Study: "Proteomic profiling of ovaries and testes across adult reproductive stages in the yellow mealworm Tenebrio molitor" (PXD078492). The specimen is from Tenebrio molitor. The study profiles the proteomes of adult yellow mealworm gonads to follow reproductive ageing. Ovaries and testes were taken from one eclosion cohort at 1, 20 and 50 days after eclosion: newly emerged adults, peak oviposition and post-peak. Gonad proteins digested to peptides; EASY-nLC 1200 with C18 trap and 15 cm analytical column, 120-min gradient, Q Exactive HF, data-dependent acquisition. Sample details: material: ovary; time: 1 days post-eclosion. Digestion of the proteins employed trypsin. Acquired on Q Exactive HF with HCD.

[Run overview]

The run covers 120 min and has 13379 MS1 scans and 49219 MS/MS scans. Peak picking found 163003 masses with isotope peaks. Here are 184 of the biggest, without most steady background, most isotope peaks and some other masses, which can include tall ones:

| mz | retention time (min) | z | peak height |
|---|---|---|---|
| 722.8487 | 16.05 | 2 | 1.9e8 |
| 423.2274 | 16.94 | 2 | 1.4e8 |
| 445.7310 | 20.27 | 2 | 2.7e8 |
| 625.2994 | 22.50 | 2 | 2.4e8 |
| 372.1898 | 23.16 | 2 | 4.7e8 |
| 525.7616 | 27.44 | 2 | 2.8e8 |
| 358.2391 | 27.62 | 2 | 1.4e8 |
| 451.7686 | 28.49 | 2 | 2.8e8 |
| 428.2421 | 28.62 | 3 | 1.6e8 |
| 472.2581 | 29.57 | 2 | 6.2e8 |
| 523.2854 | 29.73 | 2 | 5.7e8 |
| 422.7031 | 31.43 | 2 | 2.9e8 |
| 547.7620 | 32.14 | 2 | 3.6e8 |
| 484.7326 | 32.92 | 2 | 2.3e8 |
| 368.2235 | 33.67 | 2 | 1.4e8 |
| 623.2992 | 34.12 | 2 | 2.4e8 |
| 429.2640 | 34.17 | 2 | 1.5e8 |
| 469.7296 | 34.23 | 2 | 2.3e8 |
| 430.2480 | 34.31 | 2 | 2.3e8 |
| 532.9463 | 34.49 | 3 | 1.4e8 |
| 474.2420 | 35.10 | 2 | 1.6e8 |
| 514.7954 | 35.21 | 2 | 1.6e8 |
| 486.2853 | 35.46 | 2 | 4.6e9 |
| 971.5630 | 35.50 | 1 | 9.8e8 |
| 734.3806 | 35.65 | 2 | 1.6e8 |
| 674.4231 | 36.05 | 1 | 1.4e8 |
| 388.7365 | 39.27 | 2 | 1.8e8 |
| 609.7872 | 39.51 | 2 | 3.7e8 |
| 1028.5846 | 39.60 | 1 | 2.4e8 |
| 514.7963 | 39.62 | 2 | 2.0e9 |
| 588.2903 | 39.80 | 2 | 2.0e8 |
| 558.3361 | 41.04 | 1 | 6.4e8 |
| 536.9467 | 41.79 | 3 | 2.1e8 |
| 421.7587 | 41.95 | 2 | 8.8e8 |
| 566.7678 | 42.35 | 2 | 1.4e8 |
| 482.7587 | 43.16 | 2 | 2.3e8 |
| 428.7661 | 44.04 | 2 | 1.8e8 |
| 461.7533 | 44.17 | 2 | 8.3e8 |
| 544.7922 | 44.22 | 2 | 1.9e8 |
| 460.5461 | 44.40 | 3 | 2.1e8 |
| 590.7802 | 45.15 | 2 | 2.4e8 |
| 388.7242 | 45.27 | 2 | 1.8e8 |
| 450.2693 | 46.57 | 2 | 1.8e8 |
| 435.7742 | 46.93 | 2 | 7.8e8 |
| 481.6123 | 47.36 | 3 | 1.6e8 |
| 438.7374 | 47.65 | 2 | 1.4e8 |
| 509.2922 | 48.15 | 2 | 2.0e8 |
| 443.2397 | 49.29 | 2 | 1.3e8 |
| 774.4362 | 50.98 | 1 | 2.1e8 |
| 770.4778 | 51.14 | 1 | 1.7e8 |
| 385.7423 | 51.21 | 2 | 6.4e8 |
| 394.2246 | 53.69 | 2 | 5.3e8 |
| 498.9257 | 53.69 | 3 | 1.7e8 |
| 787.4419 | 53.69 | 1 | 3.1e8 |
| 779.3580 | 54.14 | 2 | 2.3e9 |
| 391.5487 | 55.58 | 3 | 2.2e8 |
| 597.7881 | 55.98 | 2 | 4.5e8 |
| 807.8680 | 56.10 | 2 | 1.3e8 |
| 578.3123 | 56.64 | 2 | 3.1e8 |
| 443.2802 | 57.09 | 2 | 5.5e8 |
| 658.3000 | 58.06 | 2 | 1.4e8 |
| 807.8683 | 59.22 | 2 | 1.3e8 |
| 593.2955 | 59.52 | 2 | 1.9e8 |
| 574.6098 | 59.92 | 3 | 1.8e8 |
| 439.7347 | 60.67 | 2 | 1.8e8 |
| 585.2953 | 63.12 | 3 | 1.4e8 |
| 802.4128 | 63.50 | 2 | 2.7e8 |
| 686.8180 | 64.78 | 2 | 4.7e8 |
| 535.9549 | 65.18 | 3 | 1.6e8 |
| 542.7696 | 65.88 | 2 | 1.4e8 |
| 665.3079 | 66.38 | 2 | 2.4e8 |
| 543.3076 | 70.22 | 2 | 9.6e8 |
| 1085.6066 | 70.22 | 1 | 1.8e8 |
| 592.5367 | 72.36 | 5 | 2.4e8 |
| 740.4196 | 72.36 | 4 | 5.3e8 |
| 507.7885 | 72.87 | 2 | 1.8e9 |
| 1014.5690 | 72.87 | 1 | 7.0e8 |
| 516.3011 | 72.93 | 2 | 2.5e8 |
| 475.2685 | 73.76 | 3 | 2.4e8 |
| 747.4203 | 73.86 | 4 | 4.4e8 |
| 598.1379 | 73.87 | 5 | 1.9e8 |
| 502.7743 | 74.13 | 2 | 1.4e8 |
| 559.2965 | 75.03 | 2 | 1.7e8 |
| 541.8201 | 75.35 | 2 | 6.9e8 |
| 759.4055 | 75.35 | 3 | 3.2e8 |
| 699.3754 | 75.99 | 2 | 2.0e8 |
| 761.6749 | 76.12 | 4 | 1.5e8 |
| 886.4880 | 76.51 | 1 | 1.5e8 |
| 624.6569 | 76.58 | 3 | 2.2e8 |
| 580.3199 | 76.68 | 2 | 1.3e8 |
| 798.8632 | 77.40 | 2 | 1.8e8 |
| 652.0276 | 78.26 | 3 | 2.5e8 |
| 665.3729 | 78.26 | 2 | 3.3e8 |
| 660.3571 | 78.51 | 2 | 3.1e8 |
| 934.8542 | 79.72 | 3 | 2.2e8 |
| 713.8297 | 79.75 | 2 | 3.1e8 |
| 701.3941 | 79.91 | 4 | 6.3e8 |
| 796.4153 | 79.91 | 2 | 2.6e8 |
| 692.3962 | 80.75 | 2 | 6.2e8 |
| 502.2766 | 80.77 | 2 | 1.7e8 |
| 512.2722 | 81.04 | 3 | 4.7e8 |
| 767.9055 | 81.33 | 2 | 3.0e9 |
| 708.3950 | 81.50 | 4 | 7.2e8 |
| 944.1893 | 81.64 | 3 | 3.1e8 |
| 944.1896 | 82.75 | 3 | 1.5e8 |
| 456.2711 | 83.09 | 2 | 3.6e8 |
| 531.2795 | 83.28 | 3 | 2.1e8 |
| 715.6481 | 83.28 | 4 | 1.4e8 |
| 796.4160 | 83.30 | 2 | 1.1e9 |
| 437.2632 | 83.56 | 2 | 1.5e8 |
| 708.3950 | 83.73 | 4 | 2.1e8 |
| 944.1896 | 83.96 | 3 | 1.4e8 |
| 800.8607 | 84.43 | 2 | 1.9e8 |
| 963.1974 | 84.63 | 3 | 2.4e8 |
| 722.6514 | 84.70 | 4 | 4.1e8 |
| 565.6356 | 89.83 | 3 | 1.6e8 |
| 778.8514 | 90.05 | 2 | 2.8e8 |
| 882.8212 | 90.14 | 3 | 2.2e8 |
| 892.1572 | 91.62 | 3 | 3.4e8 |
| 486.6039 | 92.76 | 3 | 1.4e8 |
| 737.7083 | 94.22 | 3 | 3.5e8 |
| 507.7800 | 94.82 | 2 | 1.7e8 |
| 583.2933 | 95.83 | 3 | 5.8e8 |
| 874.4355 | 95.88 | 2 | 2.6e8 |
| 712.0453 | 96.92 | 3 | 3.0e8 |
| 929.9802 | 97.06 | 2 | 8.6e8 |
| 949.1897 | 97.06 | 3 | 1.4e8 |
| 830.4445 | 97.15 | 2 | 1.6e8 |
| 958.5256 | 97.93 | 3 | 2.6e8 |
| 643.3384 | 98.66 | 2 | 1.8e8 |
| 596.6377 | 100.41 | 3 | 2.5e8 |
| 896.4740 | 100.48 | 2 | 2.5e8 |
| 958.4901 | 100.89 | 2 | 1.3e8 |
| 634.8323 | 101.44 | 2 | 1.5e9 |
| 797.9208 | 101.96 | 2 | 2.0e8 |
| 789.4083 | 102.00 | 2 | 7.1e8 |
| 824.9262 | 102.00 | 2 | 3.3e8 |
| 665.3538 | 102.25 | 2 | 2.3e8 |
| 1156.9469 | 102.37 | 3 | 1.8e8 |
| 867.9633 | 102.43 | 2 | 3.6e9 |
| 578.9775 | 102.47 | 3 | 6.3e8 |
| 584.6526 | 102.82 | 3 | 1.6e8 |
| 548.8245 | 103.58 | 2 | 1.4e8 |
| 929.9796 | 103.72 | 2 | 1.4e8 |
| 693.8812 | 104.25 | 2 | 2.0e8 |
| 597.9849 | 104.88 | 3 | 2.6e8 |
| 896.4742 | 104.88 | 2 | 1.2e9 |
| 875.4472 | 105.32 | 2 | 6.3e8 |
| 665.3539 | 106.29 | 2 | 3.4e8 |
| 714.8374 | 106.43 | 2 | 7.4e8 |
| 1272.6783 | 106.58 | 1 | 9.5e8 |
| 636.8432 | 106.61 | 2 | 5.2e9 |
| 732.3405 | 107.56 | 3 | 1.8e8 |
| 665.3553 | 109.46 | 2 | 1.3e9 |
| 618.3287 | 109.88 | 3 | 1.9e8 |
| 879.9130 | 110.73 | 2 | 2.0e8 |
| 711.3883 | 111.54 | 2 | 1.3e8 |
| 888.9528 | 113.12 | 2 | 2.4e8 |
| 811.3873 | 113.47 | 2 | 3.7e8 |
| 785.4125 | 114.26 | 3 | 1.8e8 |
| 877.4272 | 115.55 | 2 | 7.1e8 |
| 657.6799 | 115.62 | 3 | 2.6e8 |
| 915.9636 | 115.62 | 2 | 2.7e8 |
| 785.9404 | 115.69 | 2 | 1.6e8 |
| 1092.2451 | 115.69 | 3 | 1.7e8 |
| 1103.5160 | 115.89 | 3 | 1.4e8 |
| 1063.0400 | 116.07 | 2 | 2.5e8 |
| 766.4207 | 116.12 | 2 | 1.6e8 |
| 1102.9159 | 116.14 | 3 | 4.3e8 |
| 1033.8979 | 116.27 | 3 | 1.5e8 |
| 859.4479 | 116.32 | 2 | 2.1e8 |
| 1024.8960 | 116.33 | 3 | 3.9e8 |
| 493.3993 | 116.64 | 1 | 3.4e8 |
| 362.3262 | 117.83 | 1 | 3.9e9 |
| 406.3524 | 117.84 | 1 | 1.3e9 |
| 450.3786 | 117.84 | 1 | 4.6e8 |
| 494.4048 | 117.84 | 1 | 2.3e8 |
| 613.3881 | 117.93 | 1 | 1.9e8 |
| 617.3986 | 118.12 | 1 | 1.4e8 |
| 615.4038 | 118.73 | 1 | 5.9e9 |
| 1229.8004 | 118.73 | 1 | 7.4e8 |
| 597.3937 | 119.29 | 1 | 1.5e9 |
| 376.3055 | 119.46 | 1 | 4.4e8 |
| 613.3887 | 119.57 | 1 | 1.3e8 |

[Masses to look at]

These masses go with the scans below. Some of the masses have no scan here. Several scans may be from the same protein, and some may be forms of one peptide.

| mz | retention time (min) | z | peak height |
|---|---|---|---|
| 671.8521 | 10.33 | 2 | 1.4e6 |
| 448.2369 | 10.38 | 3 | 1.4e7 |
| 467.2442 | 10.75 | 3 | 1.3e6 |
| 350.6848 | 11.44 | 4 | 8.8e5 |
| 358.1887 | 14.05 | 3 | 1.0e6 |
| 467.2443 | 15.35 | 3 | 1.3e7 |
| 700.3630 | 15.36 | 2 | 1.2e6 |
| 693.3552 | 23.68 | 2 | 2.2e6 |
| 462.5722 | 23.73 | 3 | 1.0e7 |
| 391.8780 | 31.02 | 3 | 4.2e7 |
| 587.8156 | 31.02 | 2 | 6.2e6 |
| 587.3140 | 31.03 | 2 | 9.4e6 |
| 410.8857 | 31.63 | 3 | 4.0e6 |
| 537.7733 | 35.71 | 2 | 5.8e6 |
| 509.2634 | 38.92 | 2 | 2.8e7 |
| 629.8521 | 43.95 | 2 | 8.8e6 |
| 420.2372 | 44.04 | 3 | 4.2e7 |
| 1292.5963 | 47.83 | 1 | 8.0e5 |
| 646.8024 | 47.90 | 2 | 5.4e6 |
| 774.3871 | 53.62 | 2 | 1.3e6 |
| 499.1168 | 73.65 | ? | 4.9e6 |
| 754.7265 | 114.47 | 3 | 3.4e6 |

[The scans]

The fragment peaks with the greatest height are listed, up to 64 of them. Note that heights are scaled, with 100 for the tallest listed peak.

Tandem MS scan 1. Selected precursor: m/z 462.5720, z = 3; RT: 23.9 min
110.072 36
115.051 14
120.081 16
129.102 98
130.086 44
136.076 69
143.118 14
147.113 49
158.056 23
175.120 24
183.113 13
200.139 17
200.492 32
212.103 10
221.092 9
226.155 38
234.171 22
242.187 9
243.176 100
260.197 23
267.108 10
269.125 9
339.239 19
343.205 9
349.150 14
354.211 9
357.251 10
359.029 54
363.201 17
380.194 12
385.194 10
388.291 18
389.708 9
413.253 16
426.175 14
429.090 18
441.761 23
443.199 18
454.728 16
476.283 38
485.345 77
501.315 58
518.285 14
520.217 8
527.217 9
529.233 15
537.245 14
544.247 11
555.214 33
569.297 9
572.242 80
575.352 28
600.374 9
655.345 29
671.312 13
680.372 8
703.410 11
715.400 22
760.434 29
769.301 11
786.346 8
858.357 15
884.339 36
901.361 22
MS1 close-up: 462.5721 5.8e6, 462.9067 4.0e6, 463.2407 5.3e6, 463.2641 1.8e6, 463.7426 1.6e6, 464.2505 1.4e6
Fragment assignments:
y(1) +K	147.11
y(2) +L	260.20
y(3) +K	388.29
y(4) +P	485.35
y(4)^2	243.18
y(5) +D	600.37
y(6) +D	715.40
b(1) +(+43.01)-N	158.06
b(3) +RE	443.20
b(4) +E	572.24
b(5) +V	671.31
b(7) +DD	901.36
y(1)-H2O	129.10
y(1)-NH3	130.09
y(2)-H2O	242.19
b(3)-NH3	426.18
b(4)-NH3	555.21
b(7)-NH3	884.34
a(4)	544.25
internal PKL	339.24
Matches:
- (+43.01)-NREEVDDPKLK, probability 0.85
From: Uncharacterized protein (GEV33_006798, A0A8J6HLZ5)

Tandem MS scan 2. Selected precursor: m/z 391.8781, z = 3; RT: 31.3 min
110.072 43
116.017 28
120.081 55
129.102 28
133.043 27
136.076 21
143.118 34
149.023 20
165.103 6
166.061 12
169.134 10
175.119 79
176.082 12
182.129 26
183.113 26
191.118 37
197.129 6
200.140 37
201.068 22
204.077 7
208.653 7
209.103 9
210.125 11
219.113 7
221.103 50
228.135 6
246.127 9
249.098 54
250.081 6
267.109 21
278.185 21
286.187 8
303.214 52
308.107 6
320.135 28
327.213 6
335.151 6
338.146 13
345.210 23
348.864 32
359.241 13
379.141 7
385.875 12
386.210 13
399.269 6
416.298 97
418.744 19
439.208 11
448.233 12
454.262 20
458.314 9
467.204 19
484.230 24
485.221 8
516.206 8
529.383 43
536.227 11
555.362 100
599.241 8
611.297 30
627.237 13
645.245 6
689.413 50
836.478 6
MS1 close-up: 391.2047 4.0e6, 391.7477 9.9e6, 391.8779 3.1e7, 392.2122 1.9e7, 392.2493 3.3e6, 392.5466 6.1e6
Fragment assignments:
y(1) +R	175.12
y(2) +K	303.21
y(3) +L	416.30
y(3)^2	208.65
y(4) +I	529.38
y(5) +C(+57.02)	689.41
y(5)^2	345.21
y(6) +F	836.48
y(6)^2	418.74
y(7)^2 +A	454.26
y(8)^3 +H	348.86
b(2) +EH	267.11
b(3) +A	338.15
b(5) +FC(+57.02)	645.25
y(2)-NH3	286.19
y(3)-NH3	399.27
y(3)-NH3^2	200.14
b(2)-H2O	249.10
b(3)-H2O	320.14
b(4)-H2O	467.20
b(5)-H2O	627.24
p-H2O^3	385.88
internal AF-CO	191.12
internal HA	209.10
internal AF	219.11
internal FC(+57.02)	308.11
internal AFC(+57.02)	379.14
internal HAFC(+57.02)	516.21
imm H	110.07
imm F	120.08
imm C(cam)	133.04
p-H2O^3 M+1	386.21
Matches:
- EHAFC(+57.02)ILKR, probability 0.99
From: Uncharacterized protein (GEV33_006798, A0A8J6HLZ5)

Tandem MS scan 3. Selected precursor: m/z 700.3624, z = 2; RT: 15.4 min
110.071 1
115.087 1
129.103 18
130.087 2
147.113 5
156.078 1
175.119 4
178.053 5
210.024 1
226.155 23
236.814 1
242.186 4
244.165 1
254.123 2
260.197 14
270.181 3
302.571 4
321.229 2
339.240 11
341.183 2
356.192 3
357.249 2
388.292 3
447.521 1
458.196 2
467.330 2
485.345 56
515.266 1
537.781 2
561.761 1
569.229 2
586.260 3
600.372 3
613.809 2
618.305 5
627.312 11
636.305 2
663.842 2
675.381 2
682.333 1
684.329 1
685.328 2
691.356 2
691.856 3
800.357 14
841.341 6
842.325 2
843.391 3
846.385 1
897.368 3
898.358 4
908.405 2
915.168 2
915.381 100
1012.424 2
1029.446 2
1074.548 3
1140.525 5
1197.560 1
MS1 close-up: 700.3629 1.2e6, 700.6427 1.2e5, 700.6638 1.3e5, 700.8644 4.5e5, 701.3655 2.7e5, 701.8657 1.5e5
Fragment assignments:
y(1) +K	147.11
y(2) +L	260.20
y(3) +K	388.29
y(4) +P	485.35
y(5) +D	600.37
b(4)	586.26
b(5) +V	685.33
b(6) +D	800.36
b(7) +D	915.38
b(7)^2	458.20
b(8) +P	1012.42
b(9) +K	1140.53
b(10)^2 +L	627.31
y(1)-H2O	129.10
y(1)-NH3	130.09
y(2)-H2O	242.19
b(2)-NH3	254.12
b(4)-NH3	569.23
b(7)-H2O	897.37
b(7)-NH3	898.36
b(9)-H2O^2	561.76
b(10)-H2O^2	618.31
p-H2O^2	691.36
p-NH3^2	691.86
internal PK	226.16
internal PKL	339.24
internal DPK	341.18
Matches:
- NRE(+57.02)EVDDPKLK, probability 0.30
- NREE(+57.02)VDDPKLK, probability 0.25
- (+57.02)-NREEVDDPKLK, probability 0.15
The doubt is over which residue is modified.
From: Uncharacterized protein (GEV33_006798, A0A8J6HLZ5), if the peptide is right

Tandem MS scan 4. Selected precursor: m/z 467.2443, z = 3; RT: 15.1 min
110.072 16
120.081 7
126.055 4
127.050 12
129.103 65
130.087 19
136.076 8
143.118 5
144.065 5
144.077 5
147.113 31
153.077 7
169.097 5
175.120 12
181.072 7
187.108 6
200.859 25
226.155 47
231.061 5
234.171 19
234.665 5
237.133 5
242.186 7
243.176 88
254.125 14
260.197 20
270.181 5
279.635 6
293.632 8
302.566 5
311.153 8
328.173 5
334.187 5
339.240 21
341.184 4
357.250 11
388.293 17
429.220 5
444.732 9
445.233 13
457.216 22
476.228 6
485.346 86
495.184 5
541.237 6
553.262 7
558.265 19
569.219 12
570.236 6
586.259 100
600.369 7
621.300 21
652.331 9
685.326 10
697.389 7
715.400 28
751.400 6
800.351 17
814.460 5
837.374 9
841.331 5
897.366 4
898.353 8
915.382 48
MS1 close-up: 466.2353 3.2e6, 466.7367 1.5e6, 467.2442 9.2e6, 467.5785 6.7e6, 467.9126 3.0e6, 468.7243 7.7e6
Relative to scan 1, this peptide measures about 14.02 Da heavier. The peaks in common include scan 1's y(1), y(2), y(3), y(4), y(4)^2, y(5) and y(6). Shifted by that mass: that scan's b(3) to 457.22, b(4) to 586.26, b(5) to 685.33, b(7) to 915.38.
Fragment assignments:
y(1) +K	147.11
y(2) +L	260.20
y(3) +K	388.29
y(4) +P	485.35
y(4)^2	243.18
y(5) +D	600.37
y(6) +D	715.40
y(7) +V	814.46
b(2) +(+57.02)-NR	328.17
b(3) +E	457.22
b(4) +E	586.26
b(4)^2	293.63
b(5) +V	685.33
b(6) +D	800.35
b(7) +D	915.38
y(1)-H2O	129.10
y(1)-NH3	130.09
y(2)-H2O	242.19
y(4)-NH3^2	234.67
y(6)-H2O	697.39
b(7)-H2O	897.37
b(7)-NH3	898.35
a(1)	144.08
a(3)	429.22
a(4)	558.27
internal PK	226.16
internal DD	231.06
internal PKL	339.24
internal DPK	341.18
Matches:
- (+57.02)-NREEVDDPKLK, probability 0.65
- NRE(+57.02)EVDDPKLK, probability 0.05
The doubt is over which residue is modified.
From: Uncharacterized protein (GEV33_006798, A0A8J6HLZ5), if the peptide is right

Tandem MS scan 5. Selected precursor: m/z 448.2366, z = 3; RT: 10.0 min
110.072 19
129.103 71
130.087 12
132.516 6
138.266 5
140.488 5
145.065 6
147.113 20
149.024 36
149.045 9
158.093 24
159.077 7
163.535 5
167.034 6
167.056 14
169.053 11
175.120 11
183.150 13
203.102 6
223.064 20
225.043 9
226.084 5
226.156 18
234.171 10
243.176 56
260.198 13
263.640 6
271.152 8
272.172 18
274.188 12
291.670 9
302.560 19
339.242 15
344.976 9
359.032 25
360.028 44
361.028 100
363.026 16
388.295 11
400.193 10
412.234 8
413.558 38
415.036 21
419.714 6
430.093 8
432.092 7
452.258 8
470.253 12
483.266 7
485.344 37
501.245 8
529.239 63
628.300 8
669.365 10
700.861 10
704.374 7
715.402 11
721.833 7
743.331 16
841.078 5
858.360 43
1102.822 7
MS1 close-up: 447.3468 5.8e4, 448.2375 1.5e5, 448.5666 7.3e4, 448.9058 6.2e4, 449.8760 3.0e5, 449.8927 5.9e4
Relative to scan 1, this peptide measures about 43.01 Da lighter. Shared peaks include scan 1's y(1), y(2), y(3), y(4), y(4)^2 and y(6). Moved by the same mass: scan 1's b(3) to 400.19, b(4) to 529.24, b(5) to 628.30, b(7) to 858.36.
Fragment assignments:
y(1) +K	147.11
y(2) +L	260.20
y(3) +K	388.30
y(4) +P	485.34
y(4)^2	243.18
y(6) +DD	715.40
b(2) +NR	271.15
b(3) +E	400.19
b(4) +E	529.24
b(5) +V	628.30
b(6) +D	743.33
b(7) +D	858.36
y(1)-H2O	129.10
y(1)-NH3	130.09
a(4)	501.25
internal PKL	339.24
Matches:
- NREEVDDPKLK, probability 0.99
From: Uncharacterized protein (GEV33_006798, A0A8J6HLZ5)

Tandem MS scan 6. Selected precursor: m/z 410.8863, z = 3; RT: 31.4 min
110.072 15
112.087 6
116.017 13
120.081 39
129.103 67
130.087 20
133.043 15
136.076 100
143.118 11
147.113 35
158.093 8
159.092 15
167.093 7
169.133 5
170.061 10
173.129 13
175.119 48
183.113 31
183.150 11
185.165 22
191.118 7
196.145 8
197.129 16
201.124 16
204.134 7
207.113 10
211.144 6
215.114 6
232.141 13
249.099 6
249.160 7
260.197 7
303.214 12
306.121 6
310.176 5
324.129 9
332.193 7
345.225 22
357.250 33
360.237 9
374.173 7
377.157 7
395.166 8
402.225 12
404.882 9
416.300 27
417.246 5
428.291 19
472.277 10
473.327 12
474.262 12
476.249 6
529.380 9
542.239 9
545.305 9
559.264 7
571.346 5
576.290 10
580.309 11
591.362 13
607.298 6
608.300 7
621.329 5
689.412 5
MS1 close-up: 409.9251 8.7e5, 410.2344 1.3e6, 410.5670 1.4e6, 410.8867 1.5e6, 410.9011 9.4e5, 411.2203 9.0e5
Fragment assignments:
y(1) +R	175.12
y(2) +K	303.21
y(3) +L	416.30
y(4) +I	529.38
y(5) +C(+57.02)	689.41
b(2) +EH(+57.02)	324.13
b(3) +A	395.17
b(4) +F	542.24
y(1)-NH3	158.09
b(2)-H2O	306.12
b(3)-H2O	377.16
p-H2O^3	404.88
imm H	110.07
imm R-NH3	112.09
imm F	120.08
imm C(cam)	133.04
Matches:
- EH(+57.02)AFC(+57.02)ILKR, probability 0.45
- E(+57.02)HAFC(+57.02)ILKR, probability 0.15
- (+57.02)-EHAFC(+57.02)ILKR, probability 0.15
The doubt is over which residue is modified.
From: Uncharacterized protein (GEV33_006798, A0A8J6HLZ5), if the peptide is right

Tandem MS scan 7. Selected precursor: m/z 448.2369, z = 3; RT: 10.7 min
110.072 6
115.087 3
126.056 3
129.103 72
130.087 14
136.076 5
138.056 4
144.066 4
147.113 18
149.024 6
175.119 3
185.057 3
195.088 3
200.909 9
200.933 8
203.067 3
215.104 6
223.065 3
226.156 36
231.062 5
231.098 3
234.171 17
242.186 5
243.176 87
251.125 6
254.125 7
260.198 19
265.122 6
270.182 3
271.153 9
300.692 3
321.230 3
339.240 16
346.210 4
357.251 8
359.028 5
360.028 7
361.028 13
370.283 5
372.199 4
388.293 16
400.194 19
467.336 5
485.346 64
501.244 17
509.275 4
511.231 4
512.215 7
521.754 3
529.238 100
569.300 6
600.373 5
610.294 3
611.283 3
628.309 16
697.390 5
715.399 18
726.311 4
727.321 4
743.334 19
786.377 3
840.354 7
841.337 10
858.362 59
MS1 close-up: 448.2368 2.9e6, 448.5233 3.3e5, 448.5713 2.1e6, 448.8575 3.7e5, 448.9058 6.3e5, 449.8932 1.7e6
The same precursor as scan 5. The peaks in common include scan 5's b(6), b(7), y(1), y(2), y(3), y(4), y(4)^2 and y(6).
Fragment assignments:
y(1) +K	147.11
y(2) +L	260.20
y(3) +K	388.29
y(4) +P	485.35
y(4)^2	243.18
y(5) +D	600.37
y(5)^2	300.69
y(6) +D	715.40
b(2) +NR	271.15
b(3) +E	400.19
b(4) +E	529.24
b(4)^2	265.12
b(5) +V	628.31
b(6) +D	743.33
b(7) +D	858.36
y(1)-H2O	129.10
y(1)-NH3	130.09
y(2)-H2O	242.19
y(3)-H2O	370.28
y(4)-H2O	467.34
y(6)-H2O	697.39
b(2)-NH3	254.13
b(4)-H2O	511.23
b(4)-NH3	512.22
b(5)-H2O	610.29
b(5)-NH3	611.28
b(6)-NH3	726.31
b(7)-H2O	840.35
b(7)-NH3	841.34
a(3)	372.20
a(4)	501.24
internal DD-CO	203.07
internal VD	215.10
internal PK	226.16
internal DD	231.06
internal PKL	339.24
Matches:
- NREEVDDPKLK, probability 0.99
From: Uncharacterized protein (GEV33_006798, A0A8J6HLZ5)

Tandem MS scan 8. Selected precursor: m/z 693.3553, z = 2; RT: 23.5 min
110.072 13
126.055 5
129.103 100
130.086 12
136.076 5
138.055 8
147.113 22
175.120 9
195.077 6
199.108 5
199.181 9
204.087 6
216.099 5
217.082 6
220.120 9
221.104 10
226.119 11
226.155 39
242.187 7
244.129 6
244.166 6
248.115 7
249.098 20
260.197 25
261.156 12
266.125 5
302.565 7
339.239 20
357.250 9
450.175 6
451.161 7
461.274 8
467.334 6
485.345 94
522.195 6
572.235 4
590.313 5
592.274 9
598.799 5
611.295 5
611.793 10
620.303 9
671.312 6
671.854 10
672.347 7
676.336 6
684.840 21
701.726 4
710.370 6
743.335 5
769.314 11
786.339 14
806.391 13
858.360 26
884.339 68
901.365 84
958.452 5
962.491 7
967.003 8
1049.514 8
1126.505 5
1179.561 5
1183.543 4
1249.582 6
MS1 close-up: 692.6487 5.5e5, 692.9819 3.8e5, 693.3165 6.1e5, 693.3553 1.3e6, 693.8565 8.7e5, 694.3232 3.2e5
Fragment assignments:
y(1) +K	147.11
y(2) +L	260.20
y(4) +PK	485.35
b(5)	671.31
b(6) +D	786.34
b(7) +D	901.37
b(9) +PK	1126.51
b(10)^2 +L	620.30
y(1)-H2O	129.10
y(1)-NH3	130.09
y(2)-H2O	242.19
y(4)-H2O	467.33
b(6)-NH3	769.31
b(7)-NH3	884.34
b(10)-H2O^2	611.30
b(10)-NH3^2	611.79
p-NH3^2	684.84
internal PK	226.16
internal PKL	339.24
Matches:
- (+43.01)-NREEVDDPKLK, probability 0.45
From: Uncharacterized protein (GEV33_006798, A0A8J6HLZ5), if the peptide is right

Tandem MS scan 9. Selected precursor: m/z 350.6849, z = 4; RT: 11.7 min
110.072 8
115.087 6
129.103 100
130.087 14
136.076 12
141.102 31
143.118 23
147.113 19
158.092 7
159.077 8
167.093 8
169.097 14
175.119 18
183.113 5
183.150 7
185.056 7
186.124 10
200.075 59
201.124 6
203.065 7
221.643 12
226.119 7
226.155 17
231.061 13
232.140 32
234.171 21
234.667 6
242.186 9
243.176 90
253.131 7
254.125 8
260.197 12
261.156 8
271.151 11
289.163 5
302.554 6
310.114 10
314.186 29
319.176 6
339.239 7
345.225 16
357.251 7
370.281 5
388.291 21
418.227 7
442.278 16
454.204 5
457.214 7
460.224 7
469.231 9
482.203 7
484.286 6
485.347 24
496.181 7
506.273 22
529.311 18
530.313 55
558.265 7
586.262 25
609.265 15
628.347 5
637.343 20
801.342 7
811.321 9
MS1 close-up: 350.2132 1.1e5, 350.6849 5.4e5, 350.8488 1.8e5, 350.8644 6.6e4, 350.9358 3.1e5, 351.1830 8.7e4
Against scan 7, the neutral mass is about 57.02 Da heavier. Shared peaks include that scan's b(2), y(1), y(2), y(3), y(4) and y(4)^2. Shifted by that mass: scan 7's b(3) to 457.21, b(4) to 586.26.
Fragment assignments:
y(1) +K	147.11
y(2) +L	260.20
y(3) +K	388.29
y(4) +P	485.35
y(4)^2	243.18
b(2) +NR	271.15
b(3) +E(+57.02)	457.21
b(4) +E	586.26
y(1)-H2O	129.10
y(1)-NH3	130.09
y(2)-H2O	242.19
y(3)-H2O	370.28
y(4)-NH3^2	234.67
b(2)-NH3	254.13
a(4)	558.27
internal PKL	339.24
Matches:
- NRE(+57.02)EVDDPKLK, probability 0.60
- NREE(+57.02)VDDPKLK, probability 0.05
- (+57.02)-NREEVDDPKLK, probability 0.05
The doubt is over which residue is modified.
From: Uncharacterized protein (GEV33_006798, A0A8J6HLZ5), if the peptide is right

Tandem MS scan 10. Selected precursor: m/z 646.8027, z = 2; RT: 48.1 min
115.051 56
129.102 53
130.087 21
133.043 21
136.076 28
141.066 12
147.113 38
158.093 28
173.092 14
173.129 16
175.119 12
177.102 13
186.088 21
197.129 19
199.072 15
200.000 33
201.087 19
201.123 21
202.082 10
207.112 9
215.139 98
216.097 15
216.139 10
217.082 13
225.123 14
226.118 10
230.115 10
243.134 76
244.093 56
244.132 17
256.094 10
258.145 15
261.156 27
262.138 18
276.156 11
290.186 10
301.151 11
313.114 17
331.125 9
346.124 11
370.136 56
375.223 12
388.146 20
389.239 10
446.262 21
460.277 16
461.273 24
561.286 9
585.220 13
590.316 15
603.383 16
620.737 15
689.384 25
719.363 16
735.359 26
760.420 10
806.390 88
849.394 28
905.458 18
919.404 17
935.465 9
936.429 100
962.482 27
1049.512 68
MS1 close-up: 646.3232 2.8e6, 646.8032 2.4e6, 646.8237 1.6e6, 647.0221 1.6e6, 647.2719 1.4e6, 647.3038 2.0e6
Fragment assignments:
y(1) +K	147.11
y(2) +N	261.16
y(4) +SL	461.27
y(5) +E	590.32
y(6) +E	719.36
y(7) +S	806.39
y(8) +V	905.46
y(9) +G	962.48
y(10) +S	1049.51
b(1) +(+43.01)-A	115.05
b(2) +E	244.09
b(3) +S	331.13
b(4) +G	388.15
y(1)-H2O	129.10
y(1)-NH3	130.09
y(2)-NH3	244.13
b(3)-H2O	313.11
b(4)-H2O	370.14
a(2)	216.10
internal SEE	346.12
Matches:
- (+43.01)-AESGVSEESLNK, probability 0.85
From: Uncharacterized protein (GEV33_006798, A0A8J6HLZ5)

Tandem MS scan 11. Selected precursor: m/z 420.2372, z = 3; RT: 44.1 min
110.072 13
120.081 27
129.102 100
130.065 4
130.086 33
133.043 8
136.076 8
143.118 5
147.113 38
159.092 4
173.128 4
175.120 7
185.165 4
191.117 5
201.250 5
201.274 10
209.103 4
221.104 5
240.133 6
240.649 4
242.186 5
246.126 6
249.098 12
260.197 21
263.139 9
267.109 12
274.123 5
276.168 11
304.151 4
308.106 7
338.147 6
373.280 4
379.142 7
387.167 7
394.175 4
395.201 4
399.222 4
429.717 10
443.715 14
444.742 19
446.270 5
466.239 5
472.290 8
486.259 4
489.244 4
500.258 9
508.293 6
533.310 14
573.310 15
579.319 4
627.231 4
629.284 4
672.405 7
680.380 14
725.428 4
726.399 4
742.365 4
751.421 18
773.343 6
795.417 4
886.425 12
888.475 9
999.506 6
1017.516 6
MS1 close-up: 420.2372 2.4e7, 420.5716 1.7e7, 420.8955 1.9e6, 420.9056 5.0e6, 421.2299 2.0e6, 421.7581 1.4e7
Fragment assignments:
y(1) +K	147.11
y(2) +L	260.20
y(3) +I	373.28
y(4) +C(+57.02)	533.31
y(5) +F	680.38
y(6) +A	751.42
y(7) +H	888.48
y(7)^2	444.74
y(8) +E	1017.52
y(9)^2 +K	573.31
b(2) +LK	242.19
b(5) +EHA	579.32
b(6) +F	726.40
b(7) +C(+57.02)	886.43
b(7)^2	443.72
b(8) +I	999.51
b(8)^2	500.26
y(1)-H2O	129.10
y(1)-NH3	130.09
internal HA	209.10
internal C(+57.02)I-CO	246.13
internal EH-H2O	249.10
internal EH	267.11
internal C(+57.02)I	274.12
internal FC(+57.02)	308.11
internal EHA	338.15
internal AFC(+57.02)	379.14
internal KEH	395.20
internal KEHA	466.24
imm H	110.07
imm F	120.08
imm C(cam)	133.04
Matches:
- LKEHAFC(+57.02)ILK, probability 0.99
From: Uncharacterized protein (GEV33_006798, A0A8J6HLZ5)

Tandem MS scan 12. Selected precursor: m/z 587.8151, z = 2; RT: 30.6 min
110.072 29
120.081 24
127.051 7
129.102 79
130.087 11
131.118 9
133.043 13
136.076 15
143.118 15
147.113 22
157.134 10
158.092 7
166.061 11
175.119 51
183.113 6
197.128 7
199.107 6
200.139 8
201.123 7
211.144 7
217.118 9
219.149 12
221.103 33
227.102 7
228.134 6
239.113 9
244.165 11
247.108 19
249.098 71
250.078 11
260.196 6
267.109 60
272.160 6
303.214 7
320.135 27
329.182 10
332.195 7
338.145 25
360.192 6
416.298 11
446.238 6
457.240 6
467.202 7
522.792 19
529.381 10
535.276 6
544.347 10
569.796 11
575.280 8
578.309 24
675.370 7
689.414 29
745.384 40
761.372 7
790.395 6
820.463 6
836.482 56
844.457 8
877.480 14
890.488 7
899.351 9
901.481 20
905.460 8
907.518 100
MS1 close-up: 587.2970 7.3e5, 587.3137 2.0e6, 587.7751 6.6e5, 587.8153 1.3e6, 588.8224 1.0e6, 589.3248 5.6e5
Fragment assignments:
y(1) +R	175.12
y(2) +K	303.21
y(3) +L	416.30
y(4) +I	529.38
y(5) +C(+57.02)	689.41
y(6) +F	836.48
y(7) +A	907.52
y(8)^2 +H	522.79
b(2) +EH	267.11
b(3) +A	338.15
y(1)-NH3	158.09
y(7)-NH3	890.49
b(2)-H2O	249.10
b(3)-H2O	320.14
b(4)-H2O	467.20
a(2)	239.11
p-H2O^2	578.31
imm H	110.07
imm F	120.08
imm C(cam)	133.04
Matches:
- EHAFC(+57.02)ILKR picked at isotope +1, probability 0.99
From: Uncharacterized protein (GEV33_006798, A0A8J6HLZ5)

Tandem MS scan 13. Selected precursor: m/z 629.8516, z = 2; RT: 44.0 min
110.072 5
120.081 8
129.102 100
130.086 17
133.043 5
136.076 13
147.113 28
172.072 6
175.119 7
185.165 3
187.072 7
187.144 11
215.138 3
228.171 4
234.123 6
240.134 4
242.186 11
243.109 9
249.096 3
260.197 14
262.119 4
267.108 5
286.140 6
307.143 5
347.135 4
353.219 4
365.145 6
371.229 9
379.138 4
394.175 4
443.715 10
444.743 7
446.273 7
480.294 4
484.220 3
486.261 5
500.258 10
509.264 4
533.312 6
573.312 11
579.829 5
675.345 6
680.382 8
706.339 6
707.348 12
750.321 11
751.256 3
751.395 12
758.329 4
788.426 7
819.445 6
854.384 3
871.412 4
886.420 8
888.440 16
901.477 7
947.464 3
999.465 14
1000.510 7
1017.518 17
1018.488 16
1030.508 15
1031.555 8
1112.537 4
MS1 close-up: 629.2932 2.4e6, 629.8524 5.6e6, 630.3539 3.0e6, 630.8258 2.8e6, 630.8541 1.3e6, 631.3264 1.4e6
The same neutral mass as scan 11, in a different charge state and at about the same time. Recurring here: scan 11's b(8)^2, y(1), y(2), y(4), y(5), y(7)^2, y(8) and y(9)^2.
Fragment assignments:
y(1) +K	147.11
y(2) +L	260.20
y(4) +C(+57.02)I	533.31
y(5) +F	680.38
y(7)^2 +HA	444.74
y(8) +E	1017.52
y(8)^2	509.26
y(9)^2 +K	573.31
b(2) +LK	242.19
b(3) +E	371.23
b(7)	886.42
b(7)^2	443.72
b(8)^2 +I	500.26
y(1)-H2O	129.10
y(1)-NH3	130.09
b(3)-H2O	353.22
imm H	110.07
imm F	120.08
imm C(cam)	133.04
Matches:
- LKEHAFC(+57.02)ILK, probability 0.99
From: Uncharacterized protein (GEV33_006798, A0A8J6HLZ5)

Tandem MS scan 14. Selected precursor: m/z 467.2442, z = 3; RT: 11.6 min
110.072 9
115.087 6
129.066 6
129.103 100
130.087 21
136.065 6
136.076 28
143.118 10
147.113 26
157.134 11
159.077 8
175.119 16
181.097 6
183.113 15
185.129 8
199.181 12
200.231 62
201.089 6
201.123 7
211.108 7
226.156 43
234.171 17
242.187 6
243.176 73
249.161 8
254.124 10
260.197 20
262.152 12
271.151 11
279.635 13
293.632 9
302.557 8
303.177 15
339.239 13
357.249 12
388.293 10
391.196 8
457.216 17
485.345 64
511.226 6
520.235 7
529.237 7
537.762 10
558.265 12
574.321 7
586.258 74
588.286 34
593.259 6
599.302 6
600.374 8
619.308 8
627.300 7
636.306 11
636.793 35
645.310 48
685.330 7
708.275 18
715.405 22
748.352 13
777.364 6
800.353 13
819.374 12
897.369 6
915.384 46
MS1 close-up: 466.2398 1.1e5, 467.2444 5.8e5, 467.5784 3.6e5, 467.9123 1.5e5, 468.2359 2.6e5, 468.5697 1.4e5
Compared with scan 7, this peptide measures about 57.02 Da heavier. Recurring here: scan 7's b(2), y(1), y(2), y(3), y(4), y(4)^2, y(5) and y(6). Shifted by that mass, divided by the ion's charge: scan 7's b(3) to 457.22, b(4) to 586.26, b(4)^2 to 293.63, b(5) to 685.33, b(6) to 800.35.
Fragment assignments:
y(1) +K	147.11
y(2) +L	260.20
y(3) +K	388.29
y(4) +P	485.35
y(4)^2	243.18
y(5) +D	600.37
y(6) +D	715.41
b(2) +NR	271.15
b(3) +E(+57.02)	457.22
b(4) +E	586.26
b(4)^2	293.63
b(5) +V	685.33
b(6) +D	800.35
b(7) +D	915.38
y(1)-H2O	129.10
y(1)-NH3	130.09
y(2)-H2O	242.19
b(2)-NH3	254.12
b(7)-H2O	897.37
a(4)	558.27
internal PKL	339.24
Matches:
- NRE(+57.02)EVDDPKLK, probability 0.70
From: Uncharacterized protein (GEV33_006798, A0A8J6HLZ5), if the peptide is right

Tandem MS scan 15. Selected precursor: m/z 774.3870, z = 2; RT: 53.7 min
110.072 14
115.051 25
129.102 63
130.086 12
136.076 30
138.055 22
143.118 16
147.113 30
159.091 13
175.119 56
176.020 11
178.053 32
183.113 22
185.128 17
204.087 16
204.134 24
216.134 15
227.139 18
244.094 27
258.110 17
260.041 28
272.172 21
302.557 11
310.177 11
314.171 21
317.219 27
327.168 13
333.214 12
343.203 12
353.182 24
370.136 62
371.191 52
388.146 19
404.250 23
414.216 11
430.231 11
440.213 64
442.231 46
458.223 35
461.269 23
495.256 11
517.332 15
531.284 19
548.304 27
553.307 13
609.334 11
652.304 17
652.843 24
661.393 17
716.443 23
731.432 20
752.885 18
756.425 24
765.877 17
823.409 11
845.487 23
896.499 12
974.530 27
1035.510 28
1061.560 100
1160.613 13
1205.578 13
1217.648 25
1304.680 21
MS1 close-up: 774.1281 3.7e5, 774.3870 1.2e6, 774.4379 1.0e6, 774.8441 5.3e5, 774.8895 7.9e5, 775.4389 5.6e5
Relative to scan 10, this peptide measures about 255.17 Da heavier. Shared peaks include scan 10's b(1), b(2) and b(4). Moved by the same mass: that scan's y(4) to 716.44 (y(6) here), y(5) to 845.49 (y(7) here), y(6) to 974.53 (y(8) here), y(7) to 1061.56 (y(9) here), y(8) to 1160.61 (y(10) here).
Fragment assignments:
y(1) +R	175.12
y(6)	716.44
y(7) +E	845.49
y(8) +E	974.53
y(9) +S	1061.56
y(9)^2	531.28
y(10) +V	1160.61
y(11) +G	1217.65
y(11)^2	609.33
y(12) +S	1304.68
y(12)^2	652.84
b(1) +(+43.01)-A	115.05
b(2) +E	244.09
b(4) +SG	388.15
b(4)-H2O	370.14
p-NH3^2	765.88
Matches:
- (+43.01)-AESGVSEESLNKVR, probability 0.80
From: Uncharacterized protein (GEV33_006798, A0A8J6HLZ5), if the peptide is right

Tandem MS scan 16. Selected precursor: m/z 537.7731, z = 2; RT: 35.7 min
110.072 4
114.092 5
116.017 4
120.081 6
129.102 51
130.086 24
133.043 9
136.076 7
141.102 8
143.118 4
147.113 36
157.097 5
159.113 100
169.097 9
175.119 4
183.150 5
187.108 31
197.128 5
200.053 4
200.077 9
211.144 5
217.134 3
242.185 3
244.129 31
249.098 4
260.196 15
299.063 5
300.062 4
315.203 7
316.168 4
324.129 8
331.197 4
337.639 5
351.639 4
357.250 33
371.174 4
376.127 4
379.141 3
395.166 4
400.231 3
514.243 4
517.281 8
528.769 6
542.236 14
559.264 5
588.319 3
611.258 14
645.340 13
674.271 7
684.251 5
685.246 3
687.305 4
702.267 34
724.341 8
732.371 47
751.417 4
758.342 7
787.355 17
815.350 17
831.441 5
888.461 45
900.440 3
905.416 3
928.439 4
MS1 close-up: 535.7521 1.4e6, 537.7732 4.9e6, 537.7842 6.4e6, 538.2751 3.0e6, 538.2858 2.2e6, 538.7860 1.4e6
Against scan 13, the neutral mass is about 184.16 Da lighter. The peaks in common include that scan's y(1) and y(2). Moved by the same mass, divided by the ion's charge: scan 13's b(7) to 702.27 (b(5) here), b(7)^2 to 351.64 (b(5)^2 here).
Fragment assignments:
y(1) +K	147.11
y(2) +L	260.20
y(6)	751.42
b(2) +(+57.02)-EH	324.13
b(3) +A	395.17
b(4) +F	542.24
b(5) +C(+57.02)	702.27
b(5)^2	351.64
b(6) +I	815.35
b(7) +L	928.44
y(1)-H2O	129.10
y(1)-NH3	130.09
y(2)-H2O	242.19
b(5)-H2O	684.25
a(4)	514.24
a(5)	674.27
a(6)	787.36
a(7)	900.44
p-H2O^2	528.77
internal AFC(+57.02)	379.14
imm H	110.07
imm F	120.08
imm C(cam)	133.04
Matches:
- (+57.02)-EHAFC(+57.02)ILK, probability 0.50
- EH(+57.02)AFC(+57.02)ILK, probability 0.15
- E(+57.02)HAFC(+57.02)ILK, probability 0.05
The doubt is over which residue is modified.
From: Uncharacterized protein (GEV33_006798, A0A8J6HLZ5), if the peptide is right

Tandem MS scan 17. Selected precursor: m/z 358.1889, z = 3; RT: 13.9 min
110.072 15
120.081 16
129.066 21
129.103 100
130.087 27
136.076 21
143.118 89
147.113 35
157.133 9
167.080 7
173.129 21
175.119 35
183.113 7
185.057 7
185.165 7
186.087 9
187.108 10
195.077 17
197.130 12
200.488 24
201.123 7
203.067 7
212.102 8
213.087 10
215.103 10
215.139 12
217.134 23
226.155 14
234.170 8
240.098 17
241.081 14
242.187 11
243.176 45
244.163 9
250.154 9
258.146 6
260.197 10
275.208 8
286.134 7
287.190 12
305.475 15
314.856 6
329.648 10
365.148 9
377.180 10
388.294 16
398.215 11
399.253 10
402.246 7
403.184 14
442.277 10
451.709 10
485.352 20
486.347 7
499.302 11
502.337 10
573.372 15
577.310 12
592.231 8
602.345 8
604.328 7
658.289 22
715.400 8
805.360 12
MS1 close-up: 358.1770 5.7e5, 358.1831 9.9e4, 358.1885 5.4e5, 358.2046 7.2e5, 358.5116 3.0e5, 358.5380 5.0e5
Compared with scan 5, this peptide measures about 270.14 Da lighter. Shared peaks include scan 5's y(1), y(2), y(3), y(4)^2 and y(6).
Fragment assignments:
y(1) +K	147.11
y(2) +L	260.20
y(3) +K	388.29
y(4)^2 +P	243.18
y(6) +DD	715.40
y(1)-H2O	129.10
y(1)-NH3	130.09
y(2)-H2O	242.19
b(2)-H2O	241.08
Matches:
- EEVDDPKLK, probability 0.99
From: Uncharacterized protein (GEV33_006798, A0A8J6HLZ5)

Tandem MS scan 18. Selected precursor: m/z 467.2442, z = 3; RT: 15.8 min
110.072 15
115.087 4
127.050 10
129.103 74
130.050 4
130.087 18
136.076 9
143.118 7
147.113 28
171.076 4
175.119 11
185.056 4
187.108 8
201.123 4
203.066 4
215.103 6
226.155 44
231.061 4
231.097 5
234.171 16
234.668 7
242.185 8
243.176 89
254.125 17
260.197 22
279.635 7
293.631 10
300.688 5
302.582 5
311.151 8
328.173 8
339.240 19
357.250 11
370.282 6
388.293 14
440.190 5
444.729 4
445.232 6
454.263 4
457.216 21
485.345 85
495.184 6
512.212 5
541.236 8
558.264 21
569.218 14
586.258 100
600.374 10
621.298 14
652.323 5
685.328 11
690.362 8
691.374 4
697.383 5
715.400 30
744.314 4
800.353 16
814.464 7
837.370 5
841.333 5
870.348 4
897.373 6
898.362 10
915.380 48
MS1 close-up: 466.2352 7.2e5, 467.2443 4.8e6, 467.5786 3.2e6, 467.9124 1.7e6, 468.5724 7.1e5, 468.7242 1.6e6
Against scan 7, this peptide measures about 57.02 Da heavier. The peaks in common include scan 7's y(1), y(2), y(3), y(4), y(4)^2, y(5), y(5)^2 and y(6). Moved by the same mass, divided by the ion's charge: scan 7's b(2) to 328.17, b(3) to 457.22, b(4) to 586.26, b(4)^2 to 293.63, b(5) to 685.33.
Fragment assignments:
y(1) +K	147.11
y(2) +L	260.20
y(3) +K	388.29
y(4) +P	485.35
y(4)^2	243.18
y(5) +D	600.37
y(5)^2	300.69
y(6) +D	715.40
y(7) +V	814.46
b(2) +(+57.02)-NR	328.17
b(3) +E	457.22
b(4) +E	586.26
b(4)^2	293.63
b(5) +V	685.33
b(6) +D	800.35
b(7) +D	915.38
y(1)-H2O	129.10
y(1)-NH3	130.09
y(2)-H2O	242.19
y(3)-H2O	370.28
y(6)-H2O	697.38
b(3)-NH3	440.19
b(7)-H2O	897.37
b(7)-NH3	898.36
a(4)	558.26
internal VD-CO	187.11
internal DD-CO	203.07
internal VD	215.10
internal PK	226.16
internal DD	231.06
internal PKL	339.24
internal DPKL	454.26
Matches:
- (+57.02)-NREEVDDPKLK, probability 0.70
From: Uncharacterized protein (GEV33_006798, A0A8J6HLZ5), if the peptide is right

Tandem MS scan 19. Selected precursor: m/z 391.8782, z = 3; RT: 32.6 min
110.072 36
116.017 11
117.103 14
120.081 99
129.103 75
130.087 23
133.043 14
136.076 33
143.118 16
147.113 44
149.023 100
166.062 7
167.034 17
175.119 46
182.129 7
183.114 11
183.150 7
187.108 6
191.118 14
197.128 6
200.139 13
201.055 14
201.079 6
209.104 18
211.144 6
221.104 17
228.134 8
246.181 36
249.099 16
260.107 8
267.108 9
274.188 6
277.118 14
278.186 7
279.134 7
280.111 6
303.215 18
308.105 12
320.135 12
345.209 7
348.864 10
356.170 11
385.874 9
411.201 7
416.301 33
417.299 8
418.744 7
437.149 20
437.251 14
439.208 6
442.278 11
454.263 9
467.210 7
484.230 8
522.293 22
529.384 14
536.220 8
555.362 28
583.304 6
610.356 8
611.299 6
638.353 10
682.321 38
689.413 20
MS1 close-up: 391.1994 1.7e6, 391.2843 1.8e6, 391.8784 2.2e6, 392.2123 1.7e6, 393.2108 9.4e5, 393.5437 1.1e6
Same precursor as scan 2. Shared peaks include scan 2's y(2), y(3), y(4), y(5), y(5)^2, y(6)^2, y(7)^2 and y(8)^3.
Fragment assignments:
y(1) +R	175.12
y(2) +K	303.22
y(3) +L	416.30
y(4) +I	529.38
y(5) +C(+57.02)	689.41
y(5)^2	345.21
y(6)^2 +F	418.74
y(7)^2 +A	454.26
y(8)^3 +H	348.86
b(2) +EH	267.11
y(3)-NH3^2	200.14
b(2)-H2O	249.10
b(3)-H2O	320.14
b(4)-H2O	467.21
p-H2O^3	385.87
internal HAF	356.17
imm H	110.07
imm F	120.08
imm C(cam)	133.04
Matches:
- EHAFC(+57.02)ILKR, probability 0.99
From: Uncharacterized protein (GEV33_006798, A0A8J6HLZ5)

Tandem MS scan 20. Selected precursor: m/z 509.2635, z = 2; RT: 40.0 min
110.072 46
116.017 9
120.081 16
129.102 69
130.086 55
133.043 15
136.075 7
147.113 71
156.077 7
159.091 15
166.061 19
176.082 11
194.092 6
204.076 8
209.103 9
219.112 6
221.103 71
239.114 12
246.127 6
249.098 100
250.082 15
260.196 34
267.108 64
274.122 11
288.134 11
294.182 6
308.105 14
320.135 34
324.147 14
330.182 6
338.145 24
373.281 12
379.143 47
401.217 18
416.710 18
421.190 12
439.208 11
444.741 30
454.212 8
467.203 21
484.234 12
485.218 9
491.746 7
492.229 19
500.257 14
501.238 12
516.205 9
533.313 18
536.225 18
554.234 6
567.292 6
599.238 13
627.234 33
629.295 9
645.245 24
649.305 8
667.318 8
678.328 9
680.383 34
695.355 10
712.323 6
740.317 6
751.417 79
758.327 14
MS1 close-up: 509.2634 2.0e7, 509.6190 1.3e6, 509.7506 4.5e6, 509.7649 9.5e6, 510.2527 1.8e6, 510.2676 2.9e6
Compared with scan 2, this peptide measures about 156.10 Da lighter. Shared peaks include that scan's b(2), b(3) and b(5). Shifted by that mass: that scan's y(2) to 147.11 (y(1) here), y(3) to 260.20 (y(2) here), y(4) to 373.28 (y(3) here), y(5) to 533.31 (y(4) here), y(6) to 680.38 (y(5) here).
Fragment assignments:
y(1) +K	147.11
y(2) +L	260.20
y(3) +I	373.28
y(4) +C(+57.02)	533.31
y(5) +F	680.38
y(6) +A	751.42
y(7)^2 +H	444.74
b(2) +EH	267.11
b(3) +A	338.15
b(4) +F	485.22
b(5) +C(+57.02)	645.25
b(6) +I	758.33
y(1)-H2O	129.10
y(1)-NH3	130.09
b(2)-H2O	249.10
b(3)-H2O	320.14
b(4)-H2O	467.20
b(5)-H2O	627.23
b(6)-H2O	740.32
a(2)	239.11
p-H2O^2	500.26
internal HA	209.10
internal AF	219.11
internal C(+57.02)I-CO	246.13
internal C(+57.02)I	274.12
internal FC(+57.02)	308.11
internal AFC(+57.02)	379.14
internal FC(+57.02)I	421.19
internal AFC(+57.02)I	492.23
internal HAFC(+57.02)	516.21
imm H	110.07
imm F	120.08
imm C(cam)	133.04
Matches:
- EHAFC(+57.02)ILK, probability 0.99
From: Uncharacterized protein (GEV33_006798, A0A8J6HLZ5)

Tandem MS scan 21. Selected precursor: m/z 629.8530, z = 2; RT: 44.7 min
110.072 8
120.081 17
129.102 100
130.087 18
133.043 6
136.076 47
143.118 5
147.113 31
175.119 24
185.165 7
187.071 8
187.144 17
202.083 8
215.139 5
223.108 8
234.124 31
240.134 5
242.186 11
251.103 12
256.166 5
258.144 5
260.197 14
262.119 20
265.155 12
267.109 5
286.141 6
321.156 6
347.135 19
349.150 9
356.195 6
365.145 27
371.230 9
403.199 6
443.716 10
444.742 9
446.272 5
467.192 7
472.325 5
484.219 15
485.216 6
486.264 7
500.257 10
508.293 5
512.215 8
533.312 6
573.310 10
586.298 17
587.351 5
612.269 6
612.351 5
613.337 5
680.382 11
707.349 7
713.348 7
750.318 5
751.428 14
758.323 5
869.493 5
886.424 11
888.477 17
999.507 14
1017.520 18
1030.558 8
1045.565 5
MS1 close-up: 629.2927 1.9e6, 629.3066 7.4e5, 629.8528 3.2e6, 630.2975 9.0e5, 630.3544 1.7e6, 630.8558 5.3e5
Same neutral mass as scan 11, in a different charge state. The peaks in common include scan 11's y(1), y(2), y(4), y(5), y(7), y(7)^2, y(8) and y(9)^2.
Fragment assignments:
y(1) +K	147.11
y(2) +L	260.20
y(4) +C(+57.02)I	533.31
y(5) +F	680.38
y(7) +HA	888.48
y(7)^2	444.74
y(8) +E	1017.52
y(9)^2 +K	573.31
b(2) +LK	242.19
b(3) +E	371.23
b(4) +H	508.29
b(7) +AFC(+57.02)	886.42
b(7)^2	443.72
b(8) +I	999.51
b(8)^2	500.26
y(1)-H2O	129.10
y(1)-NH3	130.09
internal EHAF	485.22
imm H	110.07
imm F	120.08
imm C(cam)	133.04
Matches:
- LKEHAFC(+57.02)ILK, probability 0.99
From: Uncharacterized protein (GEV33_006798, A0A8J6HLZ5)

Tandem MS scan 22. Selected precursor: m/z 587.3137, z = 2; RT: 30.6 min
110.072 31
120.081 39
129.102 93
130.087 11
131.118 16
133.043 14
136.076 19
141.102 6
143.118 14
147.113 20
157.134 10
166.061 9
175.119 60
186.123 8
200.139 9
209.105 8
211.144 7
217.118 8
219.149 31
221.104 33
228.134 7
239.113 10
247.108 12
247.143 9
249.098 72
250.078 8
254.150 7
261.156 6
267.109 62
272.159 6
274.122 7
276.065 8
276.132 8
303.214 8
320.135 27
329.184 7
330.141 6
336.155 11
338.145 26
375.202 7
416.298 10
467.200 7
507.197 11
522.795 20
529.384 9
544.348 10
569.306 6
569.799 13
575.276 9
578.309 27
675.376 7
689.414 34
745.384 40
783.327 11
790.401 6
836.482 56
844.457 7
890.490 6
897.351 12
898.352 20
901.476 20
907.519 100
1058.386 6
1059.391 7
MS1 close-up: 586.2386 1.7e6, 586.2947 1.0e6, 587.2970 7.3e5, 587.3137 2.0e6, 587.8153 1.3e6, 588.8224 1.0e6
The same neutral mass as scan 19, in a different charge state, but 2 min earlier. Shared peaks include that scan's b(2), y(1), y(2), y(3), y(4) and y(5).
Fragment assignments:
y(1) +R	175.12
y(2) +K	303.21
y(3) +L	416.30
y(4) +I	529.38
y(5) +C(+57.02)	689.41
y(6) +F	836.48
y(7) +A	907.52
y(8)^2 +H	522.80
b(2) +EH	267.11
b(3) +A	338.15
y(7)-NH3	890.49
b(2)-H2O	249.10
b(3)-H2O	320.14
b(4)-H2O	467.20
a(2)	239.11
p-H2O^2	578.31
internal HA	209.11
internal C(+57.02)I	274.12
imm H	110.07
imm F	120.08
imm C(cam)	133.04
Matches:
- EHAFC(+57.02)ILKR, probability 0.99
From: Uncharacterized protein (GEV33_006798, A0A8J6HLZ5)

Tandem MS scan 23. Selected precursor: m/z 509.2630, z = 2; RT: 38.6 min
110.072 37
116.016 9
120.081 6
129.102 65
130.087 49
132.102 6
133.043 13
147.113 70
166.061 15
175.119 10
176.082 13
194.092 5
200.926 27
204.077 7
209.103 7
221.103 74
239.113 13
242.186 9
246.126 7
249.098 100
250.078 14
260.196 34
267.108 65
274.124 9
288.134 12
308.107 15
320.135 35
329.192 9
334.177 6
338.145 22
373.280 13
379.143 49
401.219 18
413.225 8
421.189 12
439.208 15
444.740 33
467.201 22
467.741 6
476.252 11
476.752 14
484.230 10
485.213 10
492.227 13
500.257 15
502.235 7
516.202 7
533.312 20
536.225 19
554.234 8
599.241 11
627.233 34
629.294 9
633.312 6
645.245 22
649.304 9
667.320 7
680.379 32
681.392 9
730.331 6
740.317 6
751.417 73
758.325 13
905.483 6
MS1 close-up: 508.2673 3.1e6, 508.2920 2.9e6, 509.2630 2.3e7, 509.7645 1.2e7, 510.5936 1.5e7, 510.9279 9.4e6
Same precursor as scan 20. Shared peaks include scan 20's b(6), y(1), y(2), y(3), y(4), y(5), y(6) and y(7)^2.
Fragment assignments:
y(1) +K	147.11
y(2) +L	260.20
y(3) +I	373.28
y(4) +C(+57.02)	533.31
y(5) +F	680.38
y(6) +A	751.42
y(7)^2 +H	444.74
b(2) +EH	267.11
b(3) +A	338.15
b(4) +F	485.21
b(5) +C(+57.02)	645.25
b(6) +I	758.33
y(1)-H2O	129.10
y(1)-NH3	130.09
y(2)-H2O	242.19
b(2)-H2O	249.10
b(3)-H2O	320.14
b(4)-H2O	467.20
b(5)-H2O	627.23
b(6)-H2O	740.32
a(2)	239.11
a(6)	730.33
p-H2O^2	500.26
internal HA	209.10
internal C(+57.02)I-CO	246.13
internal C(+57.02)I	274.12
internal FC(+57.02)	308.11
internal AFC(+57.02)	379.14
internal FC(+57.02)I	421.19
internal AFC(+57.02)I	492.23
internal HAFC(+57.02)	516.20
imm H	110.07
imm F	120.08
imm C(cam)	133.04
Matches:
- EHAFC(+57.02)ILK, probability 0.99
From: Uncharacterized protein (GEV33_006798, A0A8J6HLZ5)

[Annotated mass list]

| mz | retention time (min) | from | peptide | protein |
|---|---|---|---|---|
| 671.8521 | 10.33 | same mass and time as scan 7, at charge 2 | NREEVDDPKLK | Uncharacterized protein (A0A8J6HLZ5) |
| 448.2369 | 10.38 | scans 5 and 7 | NREEVDDPKLK | Uncharacterized protein (A0A8J6HLZ5) |
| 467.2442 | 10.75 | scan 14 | NRE(+57.02)EVDDPKLK (uncertain) | Uncharacterized protein (A0A8J6HLZ5), if the peptide is right |
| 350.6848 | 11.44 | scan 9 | NRE(+57.02)EVDDPKLK (uncertain) | Uncharacterized protein (A0A8J6HLZ5), if the peptide is right |
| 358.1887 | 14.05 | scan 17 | EEVDDPKLK | Uncharacterized protein (A0A8J6HLZ5) |
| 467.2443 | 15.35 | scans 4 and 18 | (+57.02)-NREEVDDPKLK (uncertain) | Uncharacterized protein (A0A8J6HLZ5), if the peptide is right |
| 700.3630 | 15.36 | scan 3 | NRE(+57.02)EVDDPKLK (only a guess) | Uncharacterized protein (A0A8J6HLZ5), if the peptide is right |
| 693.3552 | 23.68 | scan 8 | (+43.01)-NREEVDDPKLK (only a guess) | Uncharacterized protein (A0A8J6HLZ5), if the peptide is right |
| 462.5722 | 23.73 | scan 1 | (+43.01)-NREEVDDPKLK | Uncharacterized protein (A0A8J6HLZ5) |
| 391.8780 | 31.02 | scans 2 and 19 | EHAFC(+57.02)ILKR | Uncharacterized protein (A0A8J6HLZ5) |
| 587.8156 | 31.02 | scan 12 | EHAFC(+57.02)ILKR picked at isotope +1 | Uncharacterized protein (A0A8J6HLZ5) |
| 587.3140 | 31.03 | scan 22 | EHAFC(+57.02)ILKR | Uncharacterized protein (A0A8J6HLZ5) |
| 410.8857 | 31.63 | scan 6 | EH(+57.02)AFC(+57.02)ILKR (only a guess) | Uncharacterized protein (A0A8J6HLZ5), if the peptide is right |
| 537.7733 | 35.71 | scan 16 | (+57.02)-EHAFC(+57.02)ILK (uncertain) | Uncharacterized protein (A0A8J6HLZ5), if the peptide is right |
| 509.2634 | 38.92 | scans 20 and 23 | EHAFC(+57.02)ILK | Uncharacterized protein (A0A8J6HLZ5) |
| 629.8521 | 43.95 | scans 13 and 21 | LKEHAFC(+57.02)ILK | Uncharacterized protein (A0A8J6HLZ5) |
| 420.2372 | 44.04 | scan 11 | LKEHAFC(+57.02)ILK | Uncharacterized protein (A0A8J6HLZ5) |
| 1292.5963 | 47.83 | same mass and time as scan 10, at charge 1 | (+43.01)-AESGVSEESLNK | Uncharacterized protein (A0A8J6HLZ5) |
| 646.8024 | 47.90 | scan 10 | (+43.01)-AESGVSEESLNK | Uncharacterized protein (A0A8J6HLZ5) |
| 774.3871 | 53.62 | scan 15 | (+43.01)-AESGVSEESLNKVR (uncertain) | Uncharacterized protein (A0A8J6HLZ5), if the peptide is right |
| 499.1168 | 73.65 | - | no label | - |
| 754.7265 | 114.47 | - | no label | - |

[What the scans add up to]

- Scans 1, 2, 5, 7, 10, 11, 12, 13, 17, 19, 20, 21, 22 and 23: 6 peptides of Uncharacterized protein (GEV33_006798, A0A8J6HLZ5). These scans cover residues 266-277 and 280-299 of its 358 residues. Scans 3, 4, 6, 8, 9, 14, 15, 16 and 18 may belong here too.